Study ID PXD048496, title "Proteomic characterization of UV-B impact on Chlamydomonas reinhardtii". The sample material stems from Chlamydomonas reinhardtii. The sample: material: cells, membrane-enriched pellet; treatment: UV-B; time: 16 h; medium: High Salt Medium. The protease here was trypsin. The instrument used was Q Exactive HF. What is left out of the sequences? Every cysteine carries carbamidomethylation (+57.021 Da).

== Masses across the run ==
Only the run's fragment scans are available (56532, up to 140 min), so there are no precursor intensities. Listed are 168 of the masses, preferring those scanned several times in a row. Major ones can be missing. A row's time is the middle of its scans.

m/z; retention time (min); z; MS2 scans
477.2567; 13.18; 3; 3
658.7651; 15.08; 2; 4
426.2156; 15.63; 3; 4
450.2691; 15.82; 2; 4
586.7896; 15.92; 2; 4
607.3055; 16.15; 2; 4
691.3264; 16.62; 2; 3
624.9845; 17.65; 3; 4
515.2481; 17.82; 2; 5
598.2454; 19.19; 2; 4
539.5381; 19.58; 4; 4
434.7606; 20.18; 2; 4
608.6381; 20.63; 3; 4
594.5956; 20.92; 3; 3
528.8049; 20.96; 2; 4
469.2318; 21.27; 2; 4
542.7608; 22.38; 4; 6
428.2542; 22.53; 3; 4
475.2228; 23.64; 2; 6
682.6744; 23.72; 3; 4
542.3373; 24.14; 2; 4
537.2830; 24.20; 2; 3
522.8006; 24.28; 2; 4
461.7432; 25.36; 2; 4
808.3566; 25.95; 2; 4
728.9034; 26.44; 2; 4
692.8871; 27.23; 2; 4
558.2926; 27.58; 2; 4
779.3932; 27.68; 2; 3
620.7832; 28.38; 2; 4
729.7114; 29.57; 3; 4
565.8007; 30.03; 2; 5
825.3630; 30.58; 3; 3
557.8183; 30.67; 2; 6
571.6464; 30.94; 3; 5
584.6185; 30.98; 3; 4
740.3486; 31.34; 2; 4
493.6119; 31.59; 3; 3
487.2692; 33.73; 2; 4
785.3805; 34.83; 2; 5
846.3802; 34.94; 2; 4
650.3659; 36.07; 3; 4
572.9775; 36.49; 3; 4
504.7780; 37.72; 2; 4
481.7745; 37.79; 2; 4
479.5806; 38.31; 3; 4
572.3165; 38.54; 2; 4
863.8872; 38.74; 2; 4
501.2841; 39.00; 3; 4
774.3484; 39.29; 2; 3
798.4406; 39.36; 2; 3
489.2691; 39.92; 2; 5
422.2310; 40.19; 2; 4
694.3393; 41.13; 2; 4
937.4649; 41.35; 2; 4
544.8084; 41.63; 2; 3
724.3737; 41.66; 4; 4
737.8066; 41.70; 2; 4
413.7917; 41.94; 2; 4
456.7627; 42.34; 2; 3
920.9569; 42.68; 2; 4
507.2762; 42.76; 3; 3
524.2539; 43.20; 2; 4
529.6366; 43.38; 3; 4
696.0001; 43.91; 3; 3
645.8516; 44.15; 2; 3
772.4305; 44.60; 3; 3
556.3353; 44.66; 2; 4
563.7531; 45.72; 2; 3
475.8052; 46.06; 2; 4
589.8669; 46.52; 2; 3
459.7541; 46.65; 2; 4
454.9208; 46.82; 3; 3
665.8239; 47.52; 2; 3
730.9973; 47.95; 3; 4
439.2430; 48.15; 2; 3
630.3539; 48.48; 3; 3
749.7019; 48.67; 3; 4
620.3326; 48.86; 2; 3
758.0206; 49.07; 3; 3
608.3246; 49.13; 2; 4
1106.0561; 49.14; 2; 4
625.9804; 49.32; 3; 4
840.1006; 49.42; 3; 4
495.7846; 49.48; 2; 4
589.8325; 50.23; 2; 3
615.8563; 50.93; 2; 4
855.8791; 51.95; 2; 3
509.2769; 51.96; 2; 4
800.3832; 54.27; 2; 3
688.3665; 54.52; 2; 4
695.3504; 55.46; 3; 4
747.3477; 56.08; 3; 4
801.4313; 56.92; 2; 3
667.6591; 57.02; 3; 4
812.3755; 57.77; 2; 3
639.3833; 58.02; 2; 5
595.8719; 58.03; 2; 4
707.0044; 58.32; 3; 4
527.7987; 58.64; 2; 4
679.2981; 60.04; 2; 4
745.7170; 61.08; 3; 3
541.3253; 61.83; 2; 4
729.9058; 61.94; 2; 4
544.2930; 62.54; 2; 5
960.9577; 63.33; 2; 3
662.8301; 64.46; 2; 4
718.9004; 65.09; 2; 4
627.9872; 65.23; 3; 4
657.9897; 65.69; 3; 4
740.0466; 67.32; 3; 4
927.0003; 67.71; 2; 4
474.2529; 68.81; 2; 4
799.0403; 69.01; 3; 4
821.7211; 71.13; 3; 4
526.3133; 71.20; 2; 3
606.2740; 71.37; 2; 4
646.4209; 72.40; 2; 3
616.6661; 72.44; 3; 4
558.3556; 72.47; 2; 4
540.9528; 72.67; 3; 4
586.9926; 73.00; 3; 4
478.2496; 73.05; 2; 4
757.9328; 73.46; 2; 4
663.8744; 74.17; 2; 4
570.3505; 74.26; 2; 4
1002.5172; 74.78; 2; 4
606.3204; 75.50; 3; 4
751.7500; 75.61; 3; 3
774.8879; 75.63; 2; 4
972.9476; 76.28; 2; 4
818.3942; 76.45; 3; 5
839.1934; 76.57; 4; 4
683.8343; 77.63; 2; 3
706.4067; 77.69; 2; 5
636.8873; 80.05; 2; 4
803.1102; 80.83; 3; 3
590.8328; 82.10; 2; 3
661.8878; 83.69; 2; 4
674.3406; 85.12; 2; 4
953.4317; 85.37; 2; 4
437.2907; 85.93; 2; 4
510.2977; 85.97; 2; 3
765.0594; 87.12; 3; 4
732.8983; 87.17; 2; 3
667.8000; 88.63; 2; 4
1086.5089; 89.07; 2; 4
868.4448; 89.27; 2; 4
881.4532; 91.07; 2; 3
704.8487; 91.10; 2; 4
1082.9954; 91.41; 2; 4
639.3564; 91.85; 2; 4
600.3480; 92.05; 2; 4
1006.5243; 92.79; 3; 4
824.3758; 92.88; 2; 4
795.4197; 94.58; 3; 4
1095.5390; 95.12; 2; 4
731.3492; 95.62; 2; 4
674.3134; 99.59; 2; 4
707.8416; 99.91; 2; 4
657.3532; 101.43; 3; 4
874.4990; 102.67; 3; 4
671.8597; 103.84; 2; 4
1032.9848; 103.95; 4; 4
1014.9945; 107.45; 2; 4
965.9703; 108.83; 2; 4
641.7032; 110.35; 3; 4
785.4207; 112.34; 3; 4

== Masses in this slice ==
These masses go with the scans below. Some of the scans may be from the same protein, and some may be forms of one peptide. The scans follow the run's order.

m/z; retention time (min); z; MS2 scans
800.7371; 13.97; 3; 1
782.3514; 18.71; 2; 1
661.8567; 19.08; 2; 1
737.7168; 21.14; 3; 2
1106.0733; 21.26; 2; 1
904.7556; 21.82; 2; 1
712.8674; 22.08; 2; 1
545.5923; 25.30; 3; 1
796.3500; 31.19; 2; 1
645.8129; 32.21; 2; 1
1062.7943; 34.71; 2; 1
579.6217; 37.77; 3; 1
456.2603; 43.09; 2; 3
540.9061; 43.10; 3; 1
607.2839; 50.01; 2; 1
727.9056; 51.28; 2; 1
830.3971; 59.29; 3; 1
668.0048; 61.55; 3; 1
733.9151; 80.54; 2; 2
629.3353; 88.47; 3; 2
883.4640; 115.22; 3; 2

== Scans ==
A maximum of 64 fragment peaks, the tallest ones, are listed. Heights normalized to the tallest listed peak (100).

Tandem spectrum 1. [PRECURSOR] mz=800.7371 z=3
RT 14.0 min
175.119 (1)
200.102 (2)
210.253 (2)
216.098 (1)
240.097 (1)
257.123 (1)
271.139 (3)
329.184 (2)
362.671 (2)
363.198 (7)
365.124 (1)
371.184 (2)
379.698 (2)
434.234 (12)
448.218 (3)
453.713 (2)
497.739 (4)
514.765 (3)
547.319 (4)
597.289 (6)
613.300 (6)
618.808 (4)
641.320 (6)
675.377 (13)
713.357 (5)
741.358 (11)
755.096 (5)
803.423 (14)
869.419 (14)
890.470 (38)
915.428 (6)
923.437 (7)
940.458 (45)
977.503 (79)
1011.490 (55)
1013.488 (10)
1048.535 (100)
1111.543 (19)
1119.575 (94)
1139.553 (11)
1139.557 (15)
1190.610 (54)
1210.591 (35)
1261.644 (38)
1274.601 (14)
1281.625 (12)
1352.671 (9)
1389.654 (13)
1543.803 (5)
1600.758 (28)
Candidate peptides:
  AREQQQQAAQAAAASSQQLASTR - confident
Annotated peaks: 175.119 y1, 363.198 y3, 434.234 y4, 547.319 y5, 675.377 y6, 890.470 y8, 977.503 y9, 1048.535 y10, 1119.575 y11, 1190.610 y12, 1261.644 y13, 613.300 b5, 741.358 b6, 371.184 b6^2, 869.419 b7, 940.458 b8, 1011.490 b9, 1139.557 b10, 1210.591 b11, 1281.625 b12, 641.320 b12^2, 1352.671 b13, 329.184 y6-H2O^2, 362.671 b6-NH3^2, 923.437 b8-NH3, 497.739 b9-NH3^2, 597.289 b11-NH3^2, 200.102 internal QA, 216.098 internal SQ, 257.123 internal QQ, 271.139 internal QAA

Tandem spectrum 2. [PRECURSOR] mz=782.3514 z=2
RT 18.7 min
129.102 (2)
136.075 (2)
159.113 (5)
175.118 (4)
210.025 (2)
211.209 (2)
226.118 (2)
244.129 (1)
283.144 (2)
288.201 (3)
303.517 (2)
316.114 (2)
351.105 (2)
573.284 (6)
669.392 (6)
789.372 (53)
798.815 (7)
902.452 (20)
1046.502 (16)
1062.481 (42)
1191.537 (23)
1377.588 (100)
Candidate peptides:
  SVGEECINEEELR - confident
Annotated peaks: 175.118 y1, 288.201 y2, 789.372 y6, 902.452 y7, 1062.481 y8, 1191.537 y9, 1377.588 y11, 244.129 b3, 226.118 b3-H2O, 159.113 a2, 316.114 internal GEE

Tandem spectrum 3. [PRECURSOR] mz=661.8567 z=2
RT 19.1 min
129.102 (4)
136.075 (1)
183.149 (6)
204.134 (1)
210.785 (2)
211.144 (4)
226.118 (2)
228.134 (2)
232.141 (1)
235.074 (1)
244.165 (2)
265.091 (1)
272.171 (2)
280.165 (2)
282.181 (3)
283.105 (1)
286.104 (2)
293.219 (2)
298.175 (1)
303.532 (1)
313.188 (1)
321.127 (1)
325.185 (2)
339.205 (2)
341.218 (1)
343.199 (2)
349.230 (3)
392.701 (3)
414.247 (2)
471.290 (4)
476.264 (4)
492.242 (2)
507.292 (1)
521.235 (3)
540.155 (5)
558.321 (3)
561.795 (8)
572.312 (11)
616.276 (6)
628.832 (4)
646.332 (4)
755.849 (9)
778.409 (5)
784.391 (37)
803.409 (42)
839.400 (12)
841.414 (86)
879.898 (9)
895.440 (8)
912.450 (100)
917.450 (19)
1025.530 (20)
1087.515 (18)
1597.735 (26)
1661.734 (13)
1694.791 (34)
Candidate peptides:
  LSPLAGPDSAAAPR - confident
Annotated peaks: 272.171 y2, 414.247 y4, 572.312 y6, 784.391 y8, 392.701 y8^2, 841.414 y9, 912.450 y10, 1025.530 y11, 561.795 y12^2, 298.175 b3, 280.165 b3-H2O, 183.149 internal PL-CO, 211.144 internal PL, 226.118 internal AGP, 282.181 internal PLA
Probably co-isolated: AVSM[Oxidation]NPTEGLMR, 2+, precursor 661.31. Ions: 476.264 y4, 616.276 b6, 803.409 y7, 917.450 y8

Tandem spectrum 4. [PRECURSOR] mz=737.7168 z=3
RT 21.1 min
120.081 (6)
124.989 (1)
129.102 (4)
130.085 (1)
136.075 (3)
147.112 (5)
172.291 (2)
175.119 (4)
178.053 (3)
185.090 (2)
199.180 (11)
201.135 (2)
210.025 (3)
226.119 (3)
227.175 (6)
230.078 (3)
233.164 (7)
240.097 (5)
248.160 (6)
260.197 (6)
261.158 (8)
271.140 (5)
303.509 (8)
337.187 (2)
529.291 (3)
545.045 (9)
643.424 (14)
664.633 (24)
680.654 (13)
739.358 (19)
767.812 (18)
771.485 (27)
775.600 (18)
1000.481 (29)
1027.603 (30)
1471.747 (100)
Candidate peptides:
  IISSQNNQDPSQQQAQAILK - fairly confident
Annotated peaks: 147.112 y1, 260.197 y2, 643.424 y6, 771.485 y7, 1027.603 y9, 227.175 b2, 529.291 b5, 1000.481 b9, 129.102 y1-H2O, 130.085 y1-NH3, 199.180 a2, 271.140 internal AQA

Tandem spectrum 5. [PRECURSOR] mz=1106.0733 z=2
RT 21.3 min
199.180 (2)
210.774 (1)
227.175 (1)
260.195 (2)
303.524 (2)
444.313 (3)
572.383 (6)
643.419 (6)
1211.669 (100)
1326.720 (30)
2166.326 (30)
The same neutral mass as scan 4, at another charge and at about the same time. Shared peaks include that scan's b2, y2 and y6.
Candidate peptides:
  IISSQNNQDPSQQQAQAILK - fairly confident
Annotated peaks: 260.195 y2, 444.313 y4, 572.383 y5, 643.419 y6, 1211.669 y11, 1326.720 y12, 227.175 b2, 199.180 a2

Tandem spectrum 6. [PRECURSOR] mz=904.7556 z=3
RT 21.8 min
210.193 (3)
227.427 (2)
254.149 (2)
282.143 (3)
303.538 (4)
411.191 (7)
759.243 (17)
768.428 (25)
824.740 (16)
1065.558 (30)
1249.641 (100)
Candidate peptides:
  [Gln->pyro-Glu]-QGLETSASGSSSAETSPSPAEPTAAPSPK - tentative
Annotated peaks: 768.428 y8, 1065.558 y11, 1249.641 y13, 282.143 b3, 411.191 b4, 254.149 a3

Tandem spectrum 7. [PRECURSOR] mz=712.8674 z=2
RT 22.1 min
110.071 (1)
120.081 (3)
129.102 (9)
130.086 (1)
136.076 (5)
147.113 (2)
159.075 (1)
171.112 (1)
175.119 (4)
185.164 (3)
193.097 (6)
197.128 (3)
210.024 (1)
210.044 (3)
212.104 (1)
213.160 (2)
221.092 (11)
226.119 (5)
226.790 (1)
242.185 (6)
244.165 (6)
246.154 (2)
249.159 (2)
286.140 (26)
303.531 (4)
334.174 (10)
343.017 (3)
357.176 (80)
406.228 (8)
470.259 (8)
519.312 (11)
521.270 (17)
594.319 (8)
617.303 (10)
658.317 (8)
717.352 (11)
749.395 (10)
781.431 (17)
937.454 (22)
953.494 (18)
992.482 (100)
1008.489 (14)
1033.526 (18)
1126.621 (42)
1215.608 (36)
Candidate peptides:
  GYLVSQEEIGTTK - confident
Annotated peaks: 147.113 y1, 406.228 y4, 519.312 y5, 992.482 y9, 221.092 b2, 334.174 b3, 129.102 y1-H2O, 130.086 y1-NH3, 594.319 y11-NH3^2, 193.097 a2, 136.076 imm Y

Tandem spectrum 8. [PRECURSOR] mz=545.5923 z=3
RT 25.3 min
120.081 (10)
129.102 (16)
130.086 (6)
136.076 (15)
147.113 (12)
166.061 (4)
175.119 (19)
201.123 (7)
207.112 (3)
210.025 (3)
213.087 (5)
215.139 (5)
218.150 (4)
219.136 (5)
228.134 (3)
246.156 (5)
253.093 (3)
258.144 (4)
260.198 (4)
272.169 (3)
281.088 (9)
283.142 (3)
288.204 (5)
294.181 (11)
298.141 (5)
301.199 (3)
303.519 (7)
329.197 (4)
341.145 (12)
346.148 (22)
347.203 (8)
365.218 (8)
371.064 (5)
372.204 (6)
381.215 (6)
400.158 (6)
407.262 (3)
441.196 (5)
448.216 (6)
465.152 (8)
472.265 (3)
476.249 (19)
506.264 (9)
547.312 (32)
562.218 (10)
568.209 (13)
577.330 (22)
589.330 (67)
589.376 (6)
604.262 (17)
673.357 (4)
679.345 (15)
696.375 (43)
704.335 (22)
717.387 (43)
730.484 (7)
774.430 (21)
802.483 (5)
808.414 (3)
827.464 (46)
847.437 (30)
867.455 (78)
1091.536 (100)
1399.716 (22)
Candidate peptides:
  YADDPENLQLETAR - confident
Annotated peaks: 175.119 y1, 246.156 y2, 347.203 y3, 476.249 y4, 589.330 y5, 717.387 y6, 562.218 b5, 329.197 y3-H2O, 207.112 a2, 341.145 internal PEN, 136.076 imm Y

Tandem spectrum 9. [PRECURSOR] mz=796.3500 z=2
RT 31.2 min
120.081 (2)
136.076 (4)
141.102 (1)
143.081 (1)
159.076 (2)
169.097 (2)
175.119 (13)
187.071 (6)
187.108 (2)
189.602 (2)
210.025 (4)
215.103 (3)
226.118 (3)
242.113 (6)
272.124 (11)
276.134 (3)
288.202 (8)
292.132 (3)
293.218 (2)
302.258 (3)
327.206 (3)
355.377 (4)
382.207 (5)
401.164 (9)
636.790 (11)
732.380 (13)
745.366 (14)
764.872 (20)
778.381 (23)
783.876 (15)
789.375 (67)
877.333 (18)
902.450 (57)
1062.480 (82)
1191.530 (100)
Compared with scan 2, this peptide measures about 28.00 Da heavier. Shared peaks include scan 2's y1, y2, y6, y7, y8 and y9. Shifted by that mass: scan 2's b3 to 272.124.
Candidate peptides:
  [Formyl]-SVGEECINEEELR - fairly confident
Annotated peaks: 175.119 y1, 288.202 y2, 789.375 y6, 902.450 y7, 1062.480 y8, 1191.530 y9, 215.103 b2, 272.124 b3, 401.164 b4, 187.108 a2, 159.076 internal GE-CO, 187.071 internal GE

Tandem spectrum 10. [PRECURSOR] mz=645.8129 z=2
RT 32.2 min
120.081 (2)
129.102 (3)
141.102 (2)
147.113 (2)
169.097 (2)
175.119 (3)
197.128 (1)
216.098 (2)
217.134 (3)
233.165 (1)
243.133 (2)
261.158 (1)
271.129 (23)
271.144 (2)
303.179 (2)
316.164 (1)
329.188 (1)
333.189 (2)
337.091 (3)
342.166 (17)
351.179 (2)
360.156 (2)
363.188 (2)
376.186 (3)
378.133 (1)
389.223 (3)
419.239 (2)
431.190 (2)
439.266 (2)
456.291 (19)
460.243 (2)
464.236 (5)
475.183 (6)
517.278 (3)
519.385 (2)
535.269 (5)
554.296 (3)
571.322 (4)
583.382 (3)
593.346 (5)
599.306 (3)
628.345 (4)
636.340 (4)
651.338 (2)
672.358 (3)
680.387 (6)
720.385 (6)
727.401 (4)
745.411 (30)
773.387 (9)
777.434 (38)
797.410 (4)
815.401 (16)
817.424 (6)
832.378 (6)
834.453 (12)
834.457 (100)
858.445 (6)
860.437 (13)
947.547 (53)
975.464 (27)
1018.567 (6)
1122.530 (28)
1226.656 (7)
Candidate peptides:
  APFDDPLATTDK - confident
Annotated peaks: 147.113 y1, 363.188 y3, 464.236 y4, 535.269 y5, 745.411 y7, 860.437 y8, 975.464 y9, 1122.530 y10, 169.097 b2, 316.164 b3, 431.190 b4, 129.102 y1-H2O, 727.401 y7-H2O, 141.102 a2, 360.156 internal PFD, 475.183 internal PFDD, 599.306 internal PLATTD, 120.081 imm F

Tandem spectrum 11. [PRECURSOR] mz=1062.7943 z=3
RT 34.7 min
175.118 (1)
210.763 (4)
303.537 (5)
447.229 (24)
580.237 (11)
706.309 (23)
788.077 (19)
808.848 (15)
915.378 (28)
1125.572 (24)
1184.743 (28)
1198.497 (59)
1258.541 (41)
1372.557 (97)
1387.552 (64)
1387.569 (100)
Candidate peptides:
  RNDDGEEVEDVEVEVVSSGSSSSSGSN[Deamidated]GASGR via the M+1 peak - fairly confident
Annotated peaks: 175.118 y1, 447.229 y5, 706.309 y8, 1198.497 y14, 1372.557 y16, 915.378 b8, 580.237 b10^2, 1258.541 b11, 1387.569 b12

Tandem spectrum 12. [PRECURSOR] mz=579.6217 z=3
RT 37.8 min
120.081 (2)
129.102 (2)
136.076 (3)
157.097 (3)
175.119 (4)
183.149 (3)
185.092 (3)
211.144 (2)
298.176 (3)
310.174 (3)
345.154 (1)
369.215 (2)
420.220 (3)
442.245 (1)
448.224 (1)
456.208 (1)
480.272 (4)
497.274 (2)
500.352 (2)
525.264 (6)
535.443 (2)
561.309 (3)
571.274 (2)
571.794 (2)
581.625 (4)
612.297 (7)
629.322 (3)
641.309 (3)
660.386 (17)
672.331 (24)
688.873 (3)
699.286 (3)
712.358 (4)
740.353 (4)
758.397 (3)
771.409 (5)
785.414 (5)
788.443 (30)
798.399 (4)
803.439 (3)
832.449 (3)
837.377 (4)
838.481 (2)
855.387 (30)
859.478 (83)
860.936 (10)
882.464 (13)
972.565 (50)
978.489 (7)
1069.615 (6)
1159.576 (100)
Candidate peptides:
  [Formyl]-KPGSVDQDPIFSQYK - fairly confident
Annotated peaks: 310.174 y2, 525.264 y4, 672.331 y5, 785.414 y6, 882.464 y7, 157.097 b1, 497.274 b5, 612.297 b6, 740.353 b7, 855.387 b8, 420.220 y3-H2O, 837.377 b8-H2O, 641.309 b12-H2O^2, 129.102 a1, 712.358 a7, 456.208 internal PGSVD, 120.081 imm F, 136.076 imm Y

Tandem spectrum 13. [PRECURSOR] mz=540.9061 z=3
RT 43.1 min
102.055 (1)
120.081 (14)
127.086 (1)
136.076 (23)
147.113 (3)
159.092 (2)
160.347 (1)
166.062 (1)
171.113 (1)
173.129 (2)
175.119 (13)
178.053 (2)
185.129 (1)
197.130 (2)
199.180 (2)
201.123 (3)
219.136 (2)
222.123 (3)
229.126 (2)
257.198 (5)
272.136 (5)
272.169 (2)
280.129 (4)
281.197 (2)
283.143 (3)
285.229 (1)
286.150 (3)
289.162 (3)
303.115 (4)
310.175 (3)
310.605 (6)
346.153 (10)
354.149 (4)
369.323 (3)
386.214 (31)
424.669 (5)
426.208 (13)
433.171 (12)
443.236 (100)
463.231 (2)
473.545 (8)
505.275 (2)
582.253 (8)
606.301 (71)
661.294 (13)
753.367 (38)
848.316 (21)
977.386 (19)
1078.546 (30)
Candidate peptides:
  NGSSSGATSPM[Oxidation]GGAGGGPR - fairly confident
Annotated peaks: 175.119 y1, 272.169 y2, 386.214 y4, 443.236 y5, 222.123 y5^2, 286.150 y7^2, 433.171 b5, 426.208 y5-NH3

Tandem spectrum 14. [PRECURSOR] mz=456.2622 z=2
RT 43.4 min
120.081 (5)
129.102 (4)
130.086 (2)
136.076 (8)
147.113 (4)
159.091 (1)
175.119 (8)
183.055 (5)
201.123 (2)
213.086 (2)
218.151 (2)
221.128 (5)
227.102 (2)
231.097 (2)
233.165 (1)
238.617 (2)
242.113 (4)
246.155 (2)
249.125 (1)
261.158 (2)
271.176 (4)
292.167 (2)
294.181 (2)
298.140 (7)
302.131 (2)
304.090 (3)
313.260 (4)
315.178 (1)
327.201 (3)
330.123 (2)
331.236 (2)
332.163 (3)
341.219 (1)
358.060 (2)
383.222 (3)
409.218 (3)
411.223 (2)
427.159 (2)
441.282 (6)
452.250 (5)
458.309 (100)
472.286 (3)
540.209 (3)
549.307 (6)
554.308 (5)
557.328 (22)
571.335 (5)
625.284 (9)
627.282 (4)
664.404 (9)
Candidate peptides:
  [Formyl]-VNIPEAIK - tentative
Annotated peaks: 147.113 y1, 331.236 y3, 557.328 y5, 242.113 b2, 452.250 b4, 129.102 y1-H2O, 130.086 y1-NH3, 327.201 a3

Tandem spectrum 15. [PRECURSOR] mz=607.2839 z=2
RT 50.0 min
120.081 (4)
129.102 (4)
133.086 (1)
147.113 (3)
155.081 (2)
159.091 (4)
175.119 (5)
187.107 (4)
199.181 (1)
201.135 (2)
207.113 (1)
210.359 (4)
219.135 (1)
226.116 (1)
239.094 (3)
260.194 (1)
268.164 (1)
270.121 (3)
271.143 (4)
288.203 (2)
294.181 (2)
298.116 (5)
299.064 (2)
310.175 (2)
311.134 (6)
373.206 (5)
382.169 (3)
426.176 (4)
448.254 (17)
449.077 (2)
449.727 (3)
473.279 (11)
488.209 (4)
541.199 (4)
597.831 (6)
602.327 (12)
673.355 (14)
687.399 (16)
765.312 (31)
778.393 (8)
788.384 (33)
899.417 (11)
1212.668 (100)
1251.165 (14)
Candidate peptides:
  [Gln->pyro-Glu]-QWQDAENALR - confident
Annotated peaks: 175.119 y1, 288.203 y2, 473.279 y4, 602.327 y5, 673.355 y6, 788.384 y7, 298.116 b2, 426.176 b3, 541.199 b4, 899.417 y8-NH3, 449.727 y8-H2O^2, 270.121 a2, 159.091 imm W

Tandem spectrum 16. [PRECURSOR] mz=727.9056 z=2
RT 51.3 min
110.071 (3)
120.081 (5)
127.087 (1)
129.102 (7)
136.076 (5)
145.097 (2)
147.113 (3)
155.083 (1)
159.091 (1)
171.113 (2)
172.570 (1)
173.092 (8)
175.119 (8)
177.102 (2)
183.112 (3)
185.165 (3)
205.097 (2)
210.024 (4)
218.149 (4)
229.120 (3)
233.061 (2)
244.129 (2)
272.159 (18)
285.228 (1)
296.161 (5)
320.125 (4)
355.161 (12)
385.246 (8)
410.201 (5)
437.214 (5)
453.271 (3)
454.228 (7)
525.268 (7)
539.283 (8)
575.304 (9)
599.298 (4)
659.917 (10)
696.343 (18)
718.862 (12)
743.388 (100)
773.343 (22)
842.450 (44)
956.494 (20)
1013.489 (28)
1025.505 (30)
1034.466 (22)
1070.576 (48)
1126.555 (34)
Candidate peptides:
  TAVIVEVPALDAEK - confident
Annotated peaks: 147.113 y1, 575.304 y5, 743.388 y7, 842.450 y8, 1070.576 y10, 173.092 b2, 272.159 b3, 385.246 b4, 129.102 y1-H2O, 155.083 b2-H2O, 145.097 a2, 171.113 internal AV, 229.120 internal VE

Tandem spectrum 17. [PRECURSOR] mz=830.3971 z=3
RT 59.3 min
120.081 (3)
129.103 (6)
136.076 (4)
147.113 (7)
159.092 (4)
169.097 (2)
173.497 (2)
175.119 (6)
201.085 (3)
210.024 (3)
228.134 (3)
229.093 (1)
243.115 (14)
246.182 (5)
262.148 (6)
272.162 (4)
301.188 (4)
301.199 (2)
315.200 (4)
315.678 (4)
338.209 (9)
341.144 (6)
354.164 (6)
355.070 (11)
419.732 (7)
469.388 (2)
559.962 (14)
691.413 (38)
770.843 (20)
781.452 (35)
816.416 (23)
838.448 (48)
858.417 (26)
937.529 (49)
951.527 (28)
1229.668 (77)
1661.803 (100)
Candidate peptides:
  GGQASGSKDEWNSYAIM[Oxidation]GGFALVK - tentative
Annotated peaks: 147.113 y1, 246.182 y2, 691.413 y7, 838.448 y8, 419.732 y8^2, 951.527 y9, 129.103 y1-H2O, 120.081 imm F, 136.076 imm Y, 159.092 imm W

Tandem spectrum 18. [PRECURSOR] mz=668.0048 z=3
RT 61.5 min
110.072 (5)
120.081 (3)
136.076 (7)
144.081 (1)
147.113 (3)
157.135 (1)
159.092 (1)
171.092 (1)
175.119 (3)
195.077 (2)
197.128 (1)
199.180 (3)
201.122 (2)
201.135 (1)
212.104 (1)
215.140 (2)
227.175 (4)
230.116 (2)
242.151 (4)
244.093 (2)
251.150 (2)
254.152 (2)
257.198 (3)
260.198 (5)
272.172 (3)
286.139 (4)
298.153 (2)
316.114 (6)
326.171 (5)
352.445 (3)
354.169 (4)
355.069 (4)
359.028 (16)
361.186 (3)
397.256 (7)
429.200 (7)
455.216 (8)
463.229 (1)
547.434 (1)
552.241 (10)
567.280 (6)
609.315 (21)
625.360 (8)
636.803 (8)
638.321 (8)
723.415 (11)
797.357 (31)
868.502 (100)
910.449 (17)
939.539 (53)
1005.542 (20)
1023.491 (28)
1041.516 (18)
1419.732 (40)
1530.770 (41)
Candidate peptides:
  [Gln->pyro-Glu]-QELTQGDLEHPFNLHLK - fairly confident
Annotated peaks: 147.113 y1, 260.198 y2, 397.256 y3, 868.502 y7, 1419.732 y12, 354.169 b3, 455.216 b4, 1530.770 y13-NH3, 326.171 a3, 286.139 internal GDL, 609.315 internal PFNLH, 110.072 imm H, 120.081 imm F

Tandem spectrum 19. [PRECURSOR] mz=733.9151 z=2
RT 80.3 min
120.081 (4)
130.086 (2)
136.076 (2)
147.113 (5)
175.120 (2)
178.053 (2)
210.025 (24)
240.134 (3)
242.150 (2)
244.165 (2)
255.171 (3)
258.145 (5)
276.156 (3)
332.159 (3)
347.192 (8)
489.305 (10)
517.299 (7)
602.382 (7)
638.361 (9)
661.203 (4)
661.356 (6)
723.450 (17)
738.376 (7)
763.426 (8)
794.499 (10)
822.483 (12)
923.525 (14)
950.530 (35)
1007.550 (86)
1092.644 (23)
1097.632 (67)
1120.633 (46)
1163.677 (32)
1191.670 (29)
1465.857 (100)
Candidate peptides:
  [Formyl]-LLDPDRLVGIAEK - fairly confident
Annotated peaks: 147.113 y1, 276.156 y2, 347.192 y3, 517.299 y5, 1097.632 y10, 255.171 b2, 738.376 b6, 950.530 b8, 1007.550 b9, 1120.633 b10, 1191.670 b11, 130.086 y1-NH3, 258.145 y2-H2O, 1092.644 a10, 1163.677 a11, 242.150 internal GIA, 638.361 internal PDRLVG

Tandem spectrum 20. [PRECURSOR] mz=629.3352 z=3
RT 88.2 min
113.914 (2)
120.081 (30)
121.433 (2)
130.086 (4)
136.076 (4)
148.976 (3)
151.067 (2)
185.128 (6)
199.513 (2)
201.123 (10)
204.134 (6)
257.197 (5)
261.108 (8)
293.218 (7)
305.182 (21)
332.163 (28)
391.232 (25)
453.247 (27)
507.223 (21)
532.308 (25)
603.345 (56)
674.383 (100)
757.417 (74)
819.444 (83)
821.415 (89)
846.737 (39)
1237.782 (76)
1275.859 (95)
Candidate peptides:
  LAM[Oxidation]LAFVGFVM[Oxidation]AAQVTGK - confident
Annotated peaks: 204.134 y2, 305.182 y3, 532.308 y5, 603.345 y6, 674.383 y7, 821.415 y8, 185.128 b2, 332.163 b3, 819.444 b8, 130.086 y1-NH3, 757.417 y8-CH4SO, 201.123 internal VT, 120.081 imm F

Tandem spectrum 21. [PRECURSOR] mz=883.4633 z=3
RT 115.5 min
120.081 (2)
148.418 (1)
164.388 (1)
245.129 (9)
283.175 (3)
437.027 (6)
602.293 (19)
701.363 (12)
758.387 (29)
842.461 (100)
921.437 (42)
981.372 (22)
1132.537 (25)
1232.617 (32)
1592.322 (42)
Candidate peptides:
  [Formyl]-LPPHEVGYPGGVFAPFIPGDLAELK - tentative
Annotated peaks: 842.461 y8, 602.293 b5, 701.363 b6, 758.387 b7, 921.437 b8, 1132.537 b11, 245.129 internal PF, 120.081 imm F

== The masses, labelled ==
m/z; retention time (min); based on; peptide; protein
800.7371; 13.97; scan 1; AREQQQQAAQAAAASSQQLASTR; Uncharacterized protein (A0A2K3DMK6)
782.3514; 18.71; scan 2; SVGEECINEEELR; tyrosine--tRNA ligase (A0A2K3DVA7)
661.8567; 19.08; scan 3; LSPLAGPDSAAAPR; U3 small nucleolar RNA-associated protein 15 C-terminal domain-containing protein (A0A2K3DYQ4)
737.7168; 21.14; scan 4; IISSQNNQDPSQQQAQAILK; ALB3.2
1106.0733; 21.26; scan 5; IISSQNNQDPSQQQAQAILK; ALB3.2
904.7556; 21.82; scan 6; [Gln->pyro-Glu]-QGLETSASGSSSAETSPSPAEPTAAPSPK (uncertain); Uncharacterized protein (A0A2K3DMK6), if the peptide is right
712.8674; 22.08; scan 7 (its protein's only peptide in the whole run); GYLVSQEEIGTTK; DNA-directed RNA polymerases I, II, and III subunit RPABC1 (A0A2K3DF68) (rests on one peptide)
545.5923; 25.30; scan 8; YADDPENLQLETAR; ALB3.2
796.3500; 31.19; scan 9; [Formyl]-SVGEECINEEELR; tyrosine--tRNA ligase (A0A2K3DVA7)
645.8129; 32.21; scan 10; APFDDPLATTDK; Uncharacterized protein (A8IA26)
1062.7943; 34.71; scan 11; RNDDGEEVEDVEVEVVSSGSSSSSGSN[Deamidated]GASGR via the M+1 peak; ALB3.2
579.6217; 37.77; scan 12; [Formyl]-KPGSVDQDPIFSQYK; LhcI-5
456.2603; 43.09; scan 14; [Formyl]-VNIPEAIK (only a guess); ALB3.2, if the peptide is right
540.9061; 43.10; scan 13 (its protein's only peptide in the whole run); NGSSSGATSPM[Oxidation]GGAGGGPR; Uncharacterized protein (A0A2K3CWJ6) (rests on one peptide)
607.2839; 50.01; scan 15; [Gln->pyro-Glu]-QWQDAENALR; Uncharacterized protein (A0A2K3DMK6)
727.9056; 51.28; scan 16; TAVIVEVPALDAEK; CGL160/ATPI domain-containing protein (A0A2K3E7Y5)
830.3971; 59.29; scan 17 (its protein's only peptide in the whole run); GGQASGSKDEWNSYAIM[Oxidation]GGFALVK (uncertain); atpE, if the peptide is right (rests on one peptide)
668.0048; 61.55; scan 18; [Gln->pyro-Glu]-QELTQGDLEHPFNLHLK; Uncharacterized protein (A8IA26)
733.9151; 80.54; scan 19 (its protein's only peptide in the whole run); [Formyl]-LLDPDRLVGIAEK; cox2a (rests on one peptide)
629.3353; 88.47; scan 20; LAM[Oxidation]LAFVGFVM[Oxidation]AAQVTGK; LhcI-5
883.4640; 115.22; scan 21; [Formyl]-LPPHEVGYPGGVFAPFIPGDLAELK (only a guess); LhcI-5, if the peptide is right

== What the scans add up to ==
- Scans 1 and 15: 2 peptides of Uncharacterized protein (CHLRE_06g259100v5, A0A2K3DMK6). These scans cover residues 759-768 and 882-904 of its 1304 residues. Scan 6 may belong here too.
- Scans 4, 5, 8 and 11: 3 peptides of Inner membrane ALBINO3-like protein 2, chloroplastic (ALB3.2, Q8LKI3). These scans cover residues 144-157, 254-273 and 355-386 of its 422 residues. Scan 14 may belong here too.
- Scans 10 and 18: 2 peptides of Uncharacterized protein (CHLRE_02g075900v5, A8IA26). These scans cover residues 161-177 and 237-248 of its 408 residues.
- Scans 12 and 20: 2 peptides of Chlorophyll a-b binding protein, chloroplastic (LhcI-5, Q75VY6). These scans cover residues 134-148 and 182-199 of its 257 residues. Scan 21 may belong here too.